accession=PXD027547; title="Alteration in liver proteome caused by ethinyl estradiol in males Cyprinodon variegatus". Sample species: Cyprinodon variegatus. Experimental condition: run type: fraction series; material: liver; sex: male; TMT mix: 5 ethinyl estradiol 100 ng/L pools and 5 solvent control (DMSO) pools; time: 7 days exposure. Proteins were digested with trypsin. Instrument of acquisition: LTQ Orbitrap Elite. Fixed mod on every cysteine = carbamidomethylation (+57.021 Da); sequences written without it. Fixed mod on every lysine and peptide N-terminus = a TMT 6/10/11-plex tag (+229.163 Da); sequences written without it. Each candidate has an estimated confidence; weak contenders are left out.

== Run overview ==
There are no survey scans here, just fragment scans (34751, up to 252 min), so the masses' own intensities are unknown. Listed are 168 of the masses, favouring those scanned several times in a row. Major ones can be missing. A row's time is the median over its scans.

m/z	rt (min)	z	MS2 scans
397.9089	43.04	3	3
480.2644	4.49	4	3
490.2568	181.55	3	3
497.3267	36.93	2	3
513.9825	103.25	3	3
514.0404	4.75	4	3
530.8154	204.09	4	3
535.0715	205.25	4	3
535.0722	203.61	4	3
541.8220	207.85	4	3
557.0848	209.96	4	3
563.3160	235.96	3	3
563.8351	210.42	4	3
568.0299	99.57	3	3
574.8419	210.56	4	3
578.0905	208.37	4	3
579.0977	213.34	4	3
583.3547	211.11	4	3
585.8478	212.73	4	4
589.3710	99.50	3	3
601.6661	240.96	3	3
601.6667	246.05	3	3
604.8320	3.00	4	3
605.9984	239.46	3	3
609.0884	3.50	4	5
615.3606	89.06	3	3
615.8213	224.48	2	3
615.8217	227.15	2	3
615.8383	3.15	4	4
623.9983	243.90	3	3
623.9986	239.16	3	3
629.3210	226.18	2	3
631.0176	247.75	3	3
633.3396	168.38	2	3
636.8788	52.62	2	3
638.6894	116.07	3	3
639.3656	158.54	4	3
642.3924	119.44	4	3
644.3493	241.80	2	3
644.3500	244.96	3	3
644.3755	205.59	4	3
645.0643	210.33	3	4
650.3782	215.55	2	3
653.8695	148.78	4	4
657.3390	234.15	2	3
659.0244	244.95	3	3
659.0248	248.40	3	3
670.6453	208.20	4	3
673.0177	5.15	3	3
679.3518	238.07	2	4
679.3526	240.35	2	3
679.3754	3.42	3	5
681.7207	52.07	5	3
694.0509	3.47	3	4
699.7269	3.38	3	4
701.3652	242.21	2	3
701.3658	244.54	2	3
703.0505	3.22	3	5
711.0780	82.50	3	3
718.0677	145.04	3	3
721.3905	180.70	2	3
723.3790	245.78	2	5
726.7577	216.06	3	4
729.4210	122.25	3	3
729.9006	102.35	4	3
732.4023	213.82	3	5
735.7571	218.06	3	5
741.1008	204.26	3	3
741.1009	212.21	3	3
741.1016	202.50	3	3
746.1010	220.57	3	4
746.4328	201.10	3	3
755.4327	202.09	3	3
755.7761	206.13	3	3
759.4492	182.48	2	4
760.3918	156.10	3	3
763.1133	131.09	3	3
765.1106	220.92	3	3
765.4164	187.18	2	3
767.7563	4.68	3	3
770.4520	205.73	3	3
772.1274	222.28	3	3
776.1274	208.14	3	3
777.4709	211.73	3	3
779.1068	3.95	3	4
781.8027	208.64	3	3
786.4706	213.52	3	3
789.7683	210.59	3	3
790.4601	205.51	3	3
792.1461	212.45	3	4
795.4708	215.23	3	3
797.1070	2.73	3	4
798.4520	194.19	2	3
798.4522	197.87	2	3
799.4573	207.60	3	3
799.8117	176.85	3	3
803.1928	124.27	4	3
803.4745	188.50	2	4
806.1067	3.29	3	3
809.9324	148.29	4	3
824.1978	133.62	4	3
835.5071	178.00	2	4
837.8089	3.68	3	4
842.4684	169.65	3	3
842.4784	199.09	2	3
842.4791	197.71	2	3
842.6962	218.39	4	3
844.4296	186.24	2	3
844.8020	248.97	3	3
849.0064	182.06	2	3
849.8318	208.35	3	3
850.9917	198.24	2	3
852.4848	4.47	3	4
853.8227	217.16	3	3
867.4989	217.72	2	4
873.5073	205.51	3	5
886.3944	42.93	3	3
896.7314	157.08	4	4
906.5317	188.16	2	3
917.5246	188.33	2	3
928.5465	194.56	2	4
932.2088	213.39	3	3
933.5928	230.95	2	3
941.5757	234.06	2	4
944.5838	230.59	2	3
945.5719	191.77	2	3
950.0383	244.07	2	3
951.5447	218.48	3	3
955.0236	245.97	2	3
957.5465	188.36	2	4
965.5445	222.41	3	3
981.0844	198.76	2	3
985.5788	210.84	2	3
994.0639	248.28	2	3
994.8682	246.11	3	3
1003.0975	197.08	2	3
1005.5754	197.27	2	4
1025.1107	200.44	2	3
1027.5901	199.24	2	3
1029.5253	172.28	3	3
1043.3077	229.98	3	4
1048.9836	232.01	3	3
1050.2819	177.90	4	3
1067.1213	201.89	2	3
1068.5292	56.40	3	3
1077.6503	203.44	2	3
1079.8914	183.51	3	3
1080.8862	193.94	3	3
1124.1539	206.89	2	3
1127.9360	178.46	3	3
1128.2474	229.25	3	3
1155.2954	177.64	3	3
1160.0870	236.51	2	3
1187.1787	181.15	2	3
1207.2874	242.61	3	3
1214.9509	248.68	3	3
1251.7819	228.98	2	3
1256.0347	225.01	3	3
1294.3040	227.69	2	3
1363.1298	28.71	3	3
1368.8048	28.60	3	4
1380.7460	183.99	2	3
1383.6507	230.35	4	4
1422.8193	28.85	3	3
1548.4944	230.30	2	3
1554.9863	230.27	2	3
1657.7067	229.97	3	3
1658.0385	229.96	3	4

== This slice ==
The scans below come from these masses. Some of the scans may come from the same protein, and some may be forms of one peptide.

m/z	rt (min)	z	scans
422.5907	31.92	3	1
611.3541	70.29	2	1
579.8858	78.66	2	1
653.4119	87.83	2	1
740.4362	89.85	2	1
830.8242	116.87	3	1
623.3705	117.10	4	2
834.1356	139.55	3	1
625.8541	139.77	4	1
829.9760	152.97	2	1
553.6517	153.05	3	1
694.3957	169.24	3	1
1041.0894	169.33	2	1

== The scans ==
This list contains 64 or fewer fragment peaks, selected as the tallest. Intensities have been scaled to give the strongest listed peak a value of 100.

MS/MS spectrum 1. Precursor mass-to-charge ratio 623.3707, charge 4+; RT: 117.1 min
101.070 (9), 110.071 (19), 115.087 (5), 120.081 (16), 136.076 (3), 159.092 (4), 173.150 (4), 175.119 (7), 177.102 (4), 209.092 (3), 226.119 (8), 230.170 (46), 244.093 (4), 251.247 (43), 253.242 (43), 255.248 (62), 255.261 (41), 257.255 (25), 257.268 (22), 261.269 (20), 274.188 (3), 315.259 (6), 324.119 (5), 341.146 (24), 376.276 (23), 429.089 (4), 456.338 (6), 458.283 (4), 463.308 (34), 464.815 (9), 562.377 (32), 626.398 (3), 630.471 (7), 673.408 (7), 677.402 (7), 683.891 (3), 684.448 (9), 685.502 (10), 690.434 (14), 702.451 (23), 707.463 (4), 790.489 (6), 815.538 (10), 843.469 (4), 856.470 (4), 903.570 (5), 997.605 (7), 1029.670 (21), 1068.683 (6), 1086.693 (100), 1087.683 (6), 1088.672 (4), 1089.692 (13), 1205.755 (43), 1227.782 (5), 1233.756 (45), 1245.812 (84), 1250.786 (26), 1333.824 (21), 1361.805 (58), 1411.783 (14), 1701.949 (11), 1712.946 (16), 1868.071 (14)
Assignment: KVELTGFQPQDVQVSK (almost certain, 99%)
Source protein: Ubiquinol-cytochrome c reductase core protein 2b (A0A3Q2DA38)
Matched peaks: immonium Q = 101.070; immonium F = 120.081; intact tag = 230.170; internal-PQD = 341.146; y1 = 376.276; y2 = 463.308; b4++ = 464.815; y3 = 562.377; y4-NH3 = 673.408; y4 = 690.434; b3 = 815.538; b5 = 1029.670; b6-H2O = 1068.683; b6 = 1086.693; b7 = 1233.756; b11 = 1701.949

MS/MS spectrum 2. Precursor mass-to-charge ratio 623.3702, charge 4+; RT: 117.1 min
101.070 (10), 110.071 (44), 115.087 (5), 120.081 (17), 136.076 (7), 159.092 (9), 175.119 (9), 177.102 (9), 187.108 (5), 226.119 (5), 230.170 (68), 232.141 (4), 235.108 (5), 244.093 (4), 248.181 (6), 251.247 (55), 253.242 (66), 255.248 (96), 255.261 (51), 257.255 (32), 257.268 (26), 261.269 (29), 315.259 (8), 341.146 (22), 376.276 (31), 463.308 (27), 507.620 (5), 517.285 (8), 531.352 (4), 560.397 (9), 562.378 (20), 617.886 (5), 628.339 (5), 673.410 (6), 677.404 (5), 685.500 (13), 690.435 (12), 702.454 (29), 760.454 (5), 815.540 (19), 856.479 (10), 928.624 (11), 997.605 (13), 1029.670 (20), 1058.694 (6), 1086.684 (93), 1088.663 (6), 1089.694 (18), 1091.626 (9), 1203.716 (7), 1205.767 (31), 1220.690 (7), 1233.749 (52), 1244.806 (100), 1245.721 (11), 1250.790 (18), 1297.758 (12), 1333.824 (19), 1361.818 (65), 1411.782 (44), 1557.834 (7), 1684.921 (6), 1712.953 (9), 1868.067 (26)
The same precursor as scan 1 and at about the same time. The peaks in common include scan 1's b3, b5, b6, y1, y2, y3 and y4.
Assignment: KVELTGFQPQDVQVSK (almost certain, 99%)
Source protein: Ubiquinol-cytochrome c reductase core protein 2b (A0A3Q2DA38)
Matched peaks: immonium Q = 101.070; immonium F = 120.081; intact tag = 230.170; internal-PQD = 341.146; y1 = 376.276; y2 = 463.308; y3 = 562.378; y4-NH3 = 673.410; y4 = 690.435; b3 = 815.540; b4 = 928.624; b5 = 1029.670; a6 = 1058.694; b6 = 1086.684; a8 = 1333.824; b8 = 1361.818; b11-NH3 = 1684.921

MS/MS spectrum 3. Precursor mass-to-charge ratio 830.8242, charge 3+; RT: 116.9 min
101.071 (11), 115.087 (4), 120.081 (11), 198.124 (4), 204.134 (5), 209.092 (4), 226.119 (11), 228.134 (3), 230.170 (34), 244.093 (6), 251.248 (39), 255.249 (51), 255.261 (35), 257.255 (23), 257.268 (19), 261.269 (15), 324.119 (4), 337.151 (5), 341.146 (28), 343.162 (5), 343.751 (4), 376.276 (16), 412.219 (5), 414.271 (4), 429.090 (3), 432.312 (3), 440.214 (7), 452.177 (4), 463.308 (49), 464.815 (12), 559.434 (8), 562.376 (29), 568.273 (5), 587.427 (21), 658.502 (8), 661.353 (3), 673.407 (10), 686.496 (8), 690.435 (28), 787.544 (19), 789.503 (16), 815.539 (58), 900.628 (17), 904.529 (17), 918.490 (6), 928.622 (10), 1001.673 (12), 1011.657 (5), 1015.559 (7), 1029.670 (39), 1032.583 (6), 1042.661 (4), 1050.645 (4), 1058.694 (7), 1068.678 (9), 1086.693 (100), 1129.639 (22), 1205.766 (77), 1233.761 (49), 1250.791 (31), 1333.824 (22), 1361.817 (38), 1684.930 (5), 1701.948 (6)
The same neutral mass as scan 2, in a different charge state and at about the same time. The peaks in common include that scan's b4, b5, b6, b8, y1, y2, y3 and y4.
Assignment: KVELTGFQPQDVQVSK (almost certain, 99%)
Source protein: Ubiquinol-cytochrome c reductase core protein 2b (A0A3Q2DA38)
Matched peaks: immonium Q = 101.071; immonium F = 120.081; internal-QP-CO = 198.124; internal-QP = 226.119; internal-VQ = 228.134; intact tag = 230.170; internal-QD = 244.093; internal-PQD = 341.146; internal-QDV = 343.162; b2++ = 343.751; y1 = 376.276; internal-PQDV = 440.214; y2 = 463.308; b4++ = 464.815; a1 = 559.434; y3 = 562.376; internal-PQDVQ = 568.273; b1 = 587.427; a2 = 658.502; y4-NH3 = 673.407; b2 = 686.496; y4 = 690.435; a3 = 787.544; y5 = 789.503; b3 = 815.539; a4 = 900.628; y6 = 904.529; b4 = 928.622; a5 = 1001.673; b5-H2O = 1011.657; y7-NH3 = 1015.559; b5 = 1029.670; y7 = 1032.583; a6 = 1058.694; b6-H2O = 1068.678; b6 = 1086.693; y8 = 1129.639; a7 = 1205.766; b7 = 1233.761; a8 = 1333.824; b8 = 1361.817; b11-NH3 = 1684.930; b11 = 1701.948

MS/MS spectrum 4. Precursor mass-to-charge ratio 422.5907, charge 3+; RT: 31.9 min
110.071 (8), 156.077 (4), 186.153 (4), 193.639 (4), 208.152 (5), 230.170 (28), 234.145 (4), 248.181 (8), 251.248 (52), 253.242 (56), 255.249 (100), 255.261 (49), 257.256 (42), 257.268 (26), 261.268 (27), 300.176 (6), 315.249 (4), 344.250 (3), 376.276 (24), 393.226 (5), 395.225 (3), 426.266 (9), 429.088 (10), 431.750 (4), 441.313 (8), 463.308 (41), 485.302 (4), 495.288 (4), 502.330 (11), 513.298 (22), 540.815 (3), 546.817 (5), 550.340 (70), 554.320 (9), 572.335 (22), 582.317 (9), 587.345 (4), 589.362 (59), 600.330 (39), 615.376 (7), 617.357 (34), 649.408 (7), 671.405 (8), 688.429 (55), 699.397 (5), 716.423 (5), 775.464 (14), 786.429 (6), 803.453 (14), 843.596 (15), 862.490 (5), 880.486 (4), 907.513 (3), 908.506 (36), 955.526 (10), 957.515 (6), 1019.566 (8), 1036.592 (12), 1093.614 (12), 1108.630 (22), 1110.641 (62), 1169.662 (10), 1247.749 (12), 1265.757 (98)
Assignment: RGSSVSSK (almost certain, 98%)
Source protein: Ubiquinol-cytochrome c reductase core protein 2b (A0A3Q2DA38)
Matched peaks: b1++ = 193.639; intact tag = 230.170; b4-H2O++ = 300.176; y1 = 376.276; b6-H2O++ = 393.226; b2-NH3 = 426.266; y2 = 463.308; a3 = 502.330; b3-NH3 = 513.298; y3 = 550.340; a4 = 589.362; b4-NH3 = 600.330; b4 = 617.357; y4 = 649.408; a5 = 688.429; b5-NH3 = 699.397; b5 = 716.423; a6 = 775.464; b6-NH3 = 786.429; b6 = 803.453; y7-H2O = 862.490; y7 = 880.486; prec = 1265.757

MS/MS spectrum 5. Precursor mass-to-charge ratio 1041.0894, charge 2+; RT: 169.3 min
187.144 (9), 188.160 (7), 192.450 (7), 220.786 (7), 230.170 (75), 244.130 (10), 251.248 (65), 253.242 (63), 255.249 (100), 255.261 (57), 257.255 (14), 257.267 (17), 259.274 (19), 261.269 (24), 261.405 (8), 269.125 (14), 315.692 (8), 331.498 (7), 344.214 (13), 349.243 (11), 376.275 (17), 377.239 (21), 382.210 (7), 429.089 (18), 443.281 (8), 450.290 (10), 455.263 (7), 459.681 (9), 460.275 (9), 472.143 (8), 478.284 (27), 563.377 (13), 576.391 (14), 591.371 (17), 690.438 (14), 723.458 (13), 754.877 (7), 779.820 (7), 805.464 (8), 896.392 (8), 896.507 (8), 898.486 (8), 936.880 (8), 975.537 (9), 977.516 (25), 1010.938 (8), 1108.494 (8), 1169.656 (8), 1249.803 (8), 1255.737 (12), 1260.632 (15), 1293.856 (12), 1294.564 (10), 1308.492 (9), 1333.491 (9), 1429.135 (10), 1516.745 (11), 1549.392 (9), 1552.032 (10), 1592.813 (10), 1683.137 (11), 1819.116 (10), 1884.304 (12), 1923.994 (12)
Assignment: FTIVDGDPGNLFTVK (almost certain, 98%)
Source protein: a variant or close relative of Cadherin-1 (A0A3Q2CGG9)
Matched peaks: intact tag = 230.170; a1 = 349.243; y1 = 376.275; b1 = 377.239; a2 = 450.290; b2-H2O = 460.275; b2 = 478.284; a3 = 563.377; y3 = 576.391; b3 = 591.371; b4 = 690.438; y4 = 723.458; b5 = 805.464; b7 = 977.516

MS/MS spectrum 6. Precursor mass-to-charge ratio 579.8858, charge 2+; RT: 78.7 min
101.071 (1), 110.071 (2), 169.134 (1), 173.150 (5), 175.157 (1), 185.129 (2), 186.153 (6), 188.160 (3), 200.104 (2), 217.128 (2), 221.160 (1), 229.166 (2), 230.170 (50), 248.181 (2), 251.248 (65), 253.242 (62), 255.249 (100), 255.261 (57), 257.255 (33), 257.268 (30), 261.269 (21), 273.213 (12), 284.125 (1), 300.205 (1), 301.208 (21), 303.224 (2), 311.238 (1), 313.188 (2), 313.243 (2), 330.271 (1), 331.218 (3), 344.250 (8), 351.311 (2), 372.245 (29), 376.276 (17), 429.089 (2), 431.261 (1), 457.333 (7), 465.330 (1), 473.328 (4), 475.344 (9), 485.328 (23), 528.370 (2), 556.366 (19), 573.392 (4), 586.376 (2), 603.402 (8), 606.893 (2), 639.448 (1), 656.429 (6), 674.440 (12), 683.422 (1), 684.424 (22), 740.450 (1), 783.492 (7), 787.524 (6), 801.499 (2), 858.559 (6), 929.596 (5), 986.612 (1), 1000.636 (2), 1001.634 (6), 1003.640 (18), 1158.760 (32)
Assignment: AALAQVK (almost certain, 99%)
Source protein: Ubiquinol-cytochrome c reductase core protein 2b (A0A3Q2DA38)
Matched peaks: immonium Q = 101.071; intact tag = 230.170; a1 = 273.213; b1 = 301.208; internal-LAQ = 313.188; a2 = 344.250; b2 = 372.245; y1 = 376.276; a3 = 457.333; y2 = 475.344; b3 = 485.328; a4 = 528.370; b4 = 556.366; y3-NH3 = 586.376; y3 = 603.402; y4-H2O = 656.429; y4 = 674.440; b5 = 684.424; b6 = 783.492; y5 = 787.524; y6 = 858.559; prec = 1158.760

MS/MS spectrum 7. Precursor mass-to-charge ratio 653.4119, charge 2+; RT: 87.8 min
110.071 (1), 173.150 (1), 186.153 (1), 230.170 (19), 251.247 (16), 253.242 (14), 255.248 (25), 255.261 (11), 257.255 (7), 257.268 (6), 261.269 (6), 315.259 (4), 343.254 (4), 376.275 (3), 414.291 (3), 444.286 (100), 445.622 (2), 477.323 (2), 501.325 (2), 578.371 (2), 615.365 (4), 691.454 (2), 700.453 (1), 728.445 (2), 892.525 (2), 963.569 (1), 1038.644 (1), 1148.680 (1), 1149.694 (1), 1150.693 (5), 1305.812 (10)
Assignment: LASNLTTK (highly likely, 90%)
Source protein: Ubiquinol-cytochrome c reductase core protein 2b (A0A3Q2DA38)
Matched peaks: intact tag = 230.170; a1 = 315.259; b1 = 343.254; y1 = 376.275; b2 = 414.291; y2 = 477.323; b3 = 501.325; y3 = 578.371; b4 = 615.365; y4 = 691.454; a5 = 700.453; b5 = 728.445; y6 = 892.525; y7 = 963.569; prec = 1305.812

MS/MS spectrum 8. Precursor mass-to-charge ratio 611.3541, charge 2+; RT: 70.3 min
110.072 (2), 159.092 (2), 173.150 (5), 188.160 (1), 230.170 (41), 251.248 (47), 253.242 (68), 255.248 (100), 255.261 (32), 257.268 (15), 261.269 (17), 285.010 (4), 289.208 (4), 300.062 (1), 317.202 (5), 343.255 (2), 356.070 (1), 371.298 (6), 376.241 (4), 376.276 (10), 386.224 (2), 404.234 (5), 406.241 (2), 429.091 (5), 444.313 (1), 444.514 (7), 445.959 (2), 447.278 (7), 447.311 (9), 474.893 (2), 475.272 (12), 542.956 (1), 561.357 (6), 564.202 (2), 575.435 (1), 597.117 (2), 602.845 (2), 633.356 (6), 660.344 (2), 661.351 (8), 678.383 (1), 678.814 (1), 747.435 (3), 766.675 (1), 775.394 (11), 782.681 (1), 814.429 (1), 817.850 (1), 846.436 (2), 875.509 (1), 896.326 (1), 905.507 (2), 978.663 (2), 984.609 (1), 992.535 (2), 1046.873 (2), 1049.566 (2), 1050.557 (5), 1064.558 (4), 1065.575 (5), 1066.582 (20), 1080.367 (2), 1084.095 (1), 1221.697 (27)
Assignment: SSAWNAK (almost certain, 99%)
Source protein: Cadherin-1 (A0A3Q2CGG9)
Matched peaks: immonium W = 159.092; intact tag = 230.170; a1 = 289.208; b1 = 317.202; a2 = 376.241; y1 = 376.276; b2-H2O = 386.224; b2 = 404.234; a3 = 447.278; y2 = 447.311; b3 = 475.272; y3 = 561.357; prec-NH3++ = 602.845; a4 = 633.356; b4 = 661.351; y4 = 747.435; b5 = 775.394; b6 = 846.436; y6 = 905.507; prec = 1221.697

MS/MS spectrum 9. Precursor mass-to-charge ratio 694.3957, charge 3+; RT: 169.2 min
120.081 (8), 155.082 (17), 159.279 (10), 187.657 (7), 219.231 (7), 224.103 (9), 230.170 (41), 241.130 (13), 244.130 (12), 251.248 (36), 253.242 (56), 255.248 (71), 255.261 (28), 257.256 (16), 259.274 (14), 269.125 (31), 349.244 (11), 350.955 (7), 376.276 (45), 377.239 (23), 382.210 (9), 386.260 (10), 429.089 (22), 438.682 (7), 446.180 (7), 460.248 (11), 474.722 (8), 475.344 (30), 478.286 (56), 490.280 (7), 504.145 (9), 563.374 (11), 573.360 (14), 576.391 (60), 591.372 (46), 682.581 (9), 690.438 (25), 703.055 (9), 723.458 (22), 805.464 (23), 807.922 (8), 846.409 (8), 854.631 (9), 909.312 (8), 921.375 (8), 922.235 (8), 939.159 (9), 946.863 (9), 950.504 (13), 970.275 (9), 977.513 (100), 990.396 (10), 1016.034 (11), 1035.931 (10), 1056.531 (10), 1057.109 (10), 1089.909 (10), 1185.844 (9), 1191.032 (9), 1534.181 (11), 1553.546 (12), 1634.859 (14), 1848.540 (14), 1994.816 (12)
The same neutral mass as scan 5, at another charge and at about the same time. Shared peaks include that scan's b2, b3, b4, b5, b7, y1, y3 and y4.
Assignment: FTIVDGDPGNLFTVK (almost certain, 99%)
Source protein: a variant or close relative of Cadherin-1 (A0A3Q2CGG9)
Matched peaks: immonium F = 120.081; intact tag = 230.170; internal-PGN = 269.125; a1 = 349.244; y1 = 376.276; b1 = 377.239; internal-PGNL = 382.210; y2 = 475.344; b2 = 478.286; a3 = 563.374; b3-H2O = 573.360; y3 = 576.391; b3 = 591.372; b4 = 690.438; y4 = 723.458; b5 = 805.464; b7 = 977.513

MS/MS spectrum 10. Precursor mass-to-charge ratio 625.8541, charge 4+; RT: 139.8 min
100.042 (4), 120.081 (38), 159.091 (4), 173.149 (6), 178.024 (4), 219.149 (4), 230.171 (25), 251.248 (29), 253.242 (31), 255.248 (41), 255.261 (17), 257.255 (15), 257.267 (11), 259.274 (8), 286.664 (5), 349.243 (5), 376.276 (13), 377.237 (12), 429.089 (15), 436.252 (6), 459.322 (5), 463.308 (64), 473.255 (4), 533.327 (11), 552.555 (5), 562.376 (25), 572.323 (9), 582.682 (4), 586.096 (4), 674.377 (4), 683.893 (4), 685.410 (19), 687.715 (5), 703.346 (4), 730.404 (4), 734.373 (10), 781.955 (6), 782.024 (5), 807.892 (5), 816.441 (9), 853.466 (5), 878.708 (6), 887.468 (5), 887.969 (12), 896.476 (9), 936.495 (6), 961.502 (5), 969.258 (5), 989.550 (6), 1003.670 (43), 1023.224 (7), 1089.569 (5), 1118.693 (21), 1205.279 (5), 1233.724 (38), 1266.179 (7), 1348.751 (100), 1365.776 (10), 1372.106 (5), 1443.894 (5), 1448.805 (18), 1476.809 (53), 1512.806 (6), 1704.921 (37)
Assignment: FVGIKDDDQLDSFVSK (almost certain, 99%)
Source protein: Thioredoxin, mitochondrial (A0A3Q2DV83)
Matched peaks: immonium F = 120.081; intact tag = 230.171; a1 = 349.243; y1 = 376.276; b1 = 377.237; y2 = 463.308; b3 = 533.327; y3 = 562.376; internal-KDDD = 703.346; b12-H2O++ = 887.468; b12-NH3++ = 887.969; b12++ = 896.476; b13-NH3++ = 961.502; b5 = 1003.670; b6 = 1118.693; b7 = 1233.724; b8 = 1348.751; a9 = 1448.805; b9 = 1476.809; b11 = 1704.921

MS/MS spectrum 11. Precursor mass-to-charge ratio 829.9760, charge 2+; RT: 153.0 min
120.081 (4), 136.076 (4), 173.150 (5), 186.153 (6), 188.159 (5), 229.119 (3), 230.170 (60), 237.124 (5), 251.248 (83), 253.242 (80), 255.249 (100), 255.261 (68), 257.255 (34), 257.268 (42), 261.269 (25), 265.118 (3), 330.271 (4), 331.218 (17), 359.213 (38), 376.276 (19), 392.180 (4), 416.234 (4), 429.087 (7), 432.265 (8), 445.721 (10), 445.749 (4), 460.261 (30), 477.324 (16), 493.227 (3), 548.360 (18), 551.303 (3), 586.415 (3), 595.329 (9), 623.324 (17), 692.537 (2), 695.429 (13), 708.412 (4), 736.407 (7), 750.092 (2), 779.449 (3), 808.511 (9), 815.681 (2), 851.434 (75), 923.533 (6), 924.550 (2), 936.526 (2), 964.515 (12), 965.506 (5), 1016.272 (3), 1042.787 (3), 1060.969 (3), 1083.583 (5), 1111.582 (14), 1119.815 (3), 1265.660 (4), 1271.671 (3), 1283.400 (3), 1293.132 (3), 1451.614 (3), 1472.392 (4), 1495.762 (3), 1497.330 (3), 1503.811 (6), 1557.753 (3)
Assignment: ETYLDLFATK (almost certain, 99%)
Source protein: KH domain-containing, RNA-binding, signal transduction-associated protein 1 (A0A3Q2FUE2)
Matched peaks: immonium F = 120.081; immonium Y = 136.076; intact tag = 230.170; a1 = 331.218; b1 = 359.213; y1 = 376.276; internal-YLD = 392.180; a2 = 432.265; b2 = 460.261; y2 = 477.324; internal-TYLD = 493.227; y3 = 548.360; a3 = 595.329; b3 = 623.324; y4 = 695.429; a4 = 708.412; b4 = 736.407; y5 = 808.511; b5 = 851.434; y6 = 923.533; a6 = 936.526; b6 = 964.515; b7 = 1111.582; b9-H2O = 1265.660

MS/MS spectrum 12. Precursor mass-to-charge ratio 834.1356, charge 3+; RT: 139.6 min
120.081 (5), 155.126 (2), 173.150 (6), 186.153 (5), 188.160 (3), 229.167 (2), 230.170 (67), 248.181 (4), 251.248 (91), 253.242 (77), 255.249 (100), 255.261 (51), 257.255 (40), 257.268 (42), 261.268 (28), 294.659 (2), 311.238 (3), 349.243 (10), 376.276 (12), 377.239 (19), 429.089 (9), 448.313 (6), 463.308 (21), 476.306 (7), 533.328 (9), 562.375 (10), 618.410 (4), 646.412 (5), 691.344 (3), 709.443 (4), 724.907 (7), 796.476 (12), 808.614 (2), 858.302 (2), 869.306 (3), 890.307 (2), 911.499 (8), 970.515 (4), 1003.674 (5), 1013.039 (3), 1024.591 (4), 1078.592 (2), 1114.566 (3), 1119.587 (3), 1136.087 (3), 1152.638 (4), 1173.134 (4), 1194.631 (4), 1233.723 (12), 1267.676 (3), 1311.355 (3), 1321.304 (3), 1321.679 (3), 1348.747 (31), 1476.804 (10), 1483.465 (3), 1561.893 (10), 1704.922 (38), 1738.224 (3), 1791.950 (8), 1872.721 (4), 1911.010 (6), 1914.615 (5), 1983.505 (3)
The same neutral mass as scan 10, at another charge and at about the same time. Recurring here: that scan's b5, b7, b8, b9, b11, y1, y2 and y3.
Assignment: FVGIKDDDQLDSFVSK (almost certain, 99%)
Source protein: Thioredoxin, mitochondrial (A0A3Q2DV83)
Matched peaks: immonium F = 120.081; intact tag = 230.170; a1 = 349.243; y1 = 376.276; b1 = 377.239; a2 = 448.313; y2 = 463.308; b2 = 476.306; b3 = 533.328; y3 = 562.375; b4 = 646.412; y4 = 709.443; y5 = 796.476; y6 = 911.499; b5 = 1003.674; y14++ = 1013.039; y7 = 1024.591; y8 = 1152.638; b7 = 1233.723; y9 = 1267.676; b8 = 1348.747; b9 = 1476.804; b11 = 1704.922; b12 = 1791.950

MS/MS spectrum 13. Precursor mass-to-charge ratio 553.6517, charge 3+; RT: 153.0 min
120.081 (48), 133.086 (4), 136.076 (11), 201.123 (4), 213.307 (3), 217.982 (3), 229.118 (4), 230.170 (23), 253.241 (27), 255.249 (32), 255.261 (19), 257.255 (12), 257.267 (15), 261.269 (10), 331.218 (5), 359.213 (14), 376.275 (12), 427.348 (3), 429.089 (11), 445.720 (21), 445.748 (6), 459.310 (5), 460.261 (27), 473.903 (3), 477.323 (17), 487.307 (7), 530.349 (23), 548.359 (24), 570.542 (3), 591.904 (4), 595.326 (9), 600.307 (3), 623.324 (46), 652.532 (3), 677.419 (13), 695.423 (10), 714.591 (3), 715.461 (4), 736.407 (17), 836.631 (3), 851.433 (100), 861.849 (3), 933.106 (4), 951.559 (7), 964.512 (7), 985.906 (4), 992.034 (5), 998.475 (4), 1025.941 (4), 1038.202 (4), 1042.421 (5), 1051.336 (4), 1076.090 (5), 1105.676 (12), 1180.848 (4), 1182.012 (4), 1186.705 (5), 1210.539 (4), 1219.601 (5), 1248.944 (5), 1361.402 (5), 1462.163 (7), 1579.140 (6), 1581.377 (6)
The same neutral mass as scan 11, in a different charge state and at about the same time. The peaks in common include that scan's b3, b4, b5, b6, y1, y2, y3 and y4.
Assignment: ETYLDLFATK (almost certain, 99%)
Source protein: KH domain-containing, RNA-binding, signal transduction-associated protein 1 (A0A3Q2FUE2)
Matched peaks: immonium F = 120.081; immonium Y = 136.076; internal-LD-CO = 201.123; internal-LD = 229.118; intact tag = 230.170; a1 = 331.218; b1 = 359.213; y1 = 376.275; y2-H2O = 459.310; b2 = 460.261; y2 = 477.323; y3-H2O = 530.349; y3 = 548.359; a3 = 595.326; b3 = 623.324; y4-H2O = 677.419; y4 = 695.423; b4 = 736.407; b5 = 851.433; b6 = 964.512

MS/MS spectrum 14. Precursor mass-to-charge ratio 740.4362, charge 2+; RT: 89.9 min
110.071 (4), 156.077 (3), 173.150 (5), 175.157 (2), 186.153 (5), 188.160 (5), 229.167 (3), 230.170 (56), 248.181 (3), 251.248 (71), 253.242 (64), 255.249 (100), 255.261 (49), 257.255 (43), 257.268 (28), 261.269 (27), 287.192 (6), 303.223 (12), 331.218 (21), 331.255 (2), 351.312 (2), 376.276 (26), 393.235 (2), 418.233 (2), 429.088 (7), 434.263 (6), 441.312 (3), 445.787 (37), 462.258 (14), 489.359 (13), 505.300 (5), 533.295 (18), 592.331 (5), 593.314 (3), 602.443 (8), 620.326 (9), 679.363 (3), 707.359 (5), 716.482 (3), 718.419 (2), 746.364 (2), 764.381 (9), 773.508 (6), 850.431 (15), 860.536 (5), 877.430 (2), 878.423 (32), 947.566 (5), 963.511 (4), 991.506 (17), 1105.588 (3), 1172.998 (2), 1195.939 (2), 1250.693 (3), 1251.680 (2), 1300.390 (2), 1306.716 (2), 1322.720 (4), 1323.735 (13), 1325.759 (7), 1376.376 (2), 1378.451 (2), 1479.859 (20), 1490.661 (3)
Assignment: TMASSGNLIK (almost certain, 99%)
Source protein: Ubiquinol-cytochrome c reductase core protein 2b (A0A3Q2DA38)
Matched peaks: intact tag = 230.170; a1 = 303.223; b1 = 331.218; y1 = 376.276; a2 = 434.263; b2 = 462.258; y2 = 489.359; a3 = 505.300; b3 = 533.295; a4 = 592.331; y3 = 602.443; b4 = 620.326; a5 = 679.363; b5 = 707.359; y4 = 716.482; b6-H2O = 746.364; b6 = 764.381; y5 = 773.508; a7 = 850.431; y6 = 860.536; b7 = 878.423; y7 = 947.566; a8 = 963.511; b8 = 991.506; prec = 1479.859

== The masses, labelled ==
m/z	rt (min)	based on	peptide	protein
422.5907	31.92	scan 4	RGSSVSSK	Ubiquinol-cytochrome c reductase core protein 2b (A0A3Q2DA38)
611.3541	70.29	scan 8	SSAWNAK	Cadherin-1 (A0A3Q2CGG9)
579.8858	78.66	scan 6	AALAQVK	Ubiquinol-cytochrome c reductase core protein 2b (A0A3Q2DA38)
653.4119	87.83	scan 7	LASNLTTK	Ubiquinol-cytochrome c reductase core protein 2b (A0A3Q2DA38)
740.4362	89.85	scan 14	TMASSGNLIK	Ubiquinol-cytochrome c reductase core protein 2b (A0A3Q2DA38)
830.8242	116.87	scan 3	KVELTGFQPQDVQVSK	Ubiquinol-cytochrome c reductase core protein 2b (A0A3Q2DA38)
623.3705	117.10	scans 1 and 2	KVELTGFQPQDVQVSK	Ubiquinol-cytochrome c reductase core protein 2b (A0A3Q2DA38)
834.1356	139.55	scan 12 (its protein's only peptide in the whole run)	FVGIKDDDQLDSFVSK	Thioredoxin, mitochondrial (A0A3Q2DV83) (rests on one peptide)
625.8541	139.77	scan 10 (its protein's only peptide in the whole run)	FVGIKDDDQLDSFVSK	Thioredoxin, mitochondrial (A0A3Q2DV83) (rests on one peptide)
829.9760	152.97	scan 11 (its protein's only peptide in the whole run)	ETYLDLFATK	KH domain-containing, RNA-binding, signal transduction-associated protein 1 (A0A3Q2FUE2) (rests on one peptide)
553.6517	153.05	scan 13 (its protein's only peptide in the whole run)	ETYLDLFATK	KH domain-containing, RNA-binding, signal transduction-associated protein 1 (A0A3Q2FUE2) (rests on one peptide)
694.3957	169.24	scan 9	FTIVDGDPGNLFTVK	a variant or close relative of Cadherin-1 (A0A3Q2CGG9)
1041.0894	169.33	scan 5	FTIVDGDPGNLFTVK	a variant or close relative of Cadherin-1 (A0A3Q2CGG9)

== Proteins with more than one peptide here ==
- Scans 1, 2, 3, 4, 6, 7 and 14: 5 peptides of Ubiquinol-cytochrome c reductase core protein 2b (A0A3Q2DA38). These scans cover residues 22-37, 80-87, 296-303, 348-354 and 432-441 of its 448 residues.
- Scans 5, 8 and 9: 2 peptides of Cadherin-1 (A0A3Q2CGG9) or of its close relatives.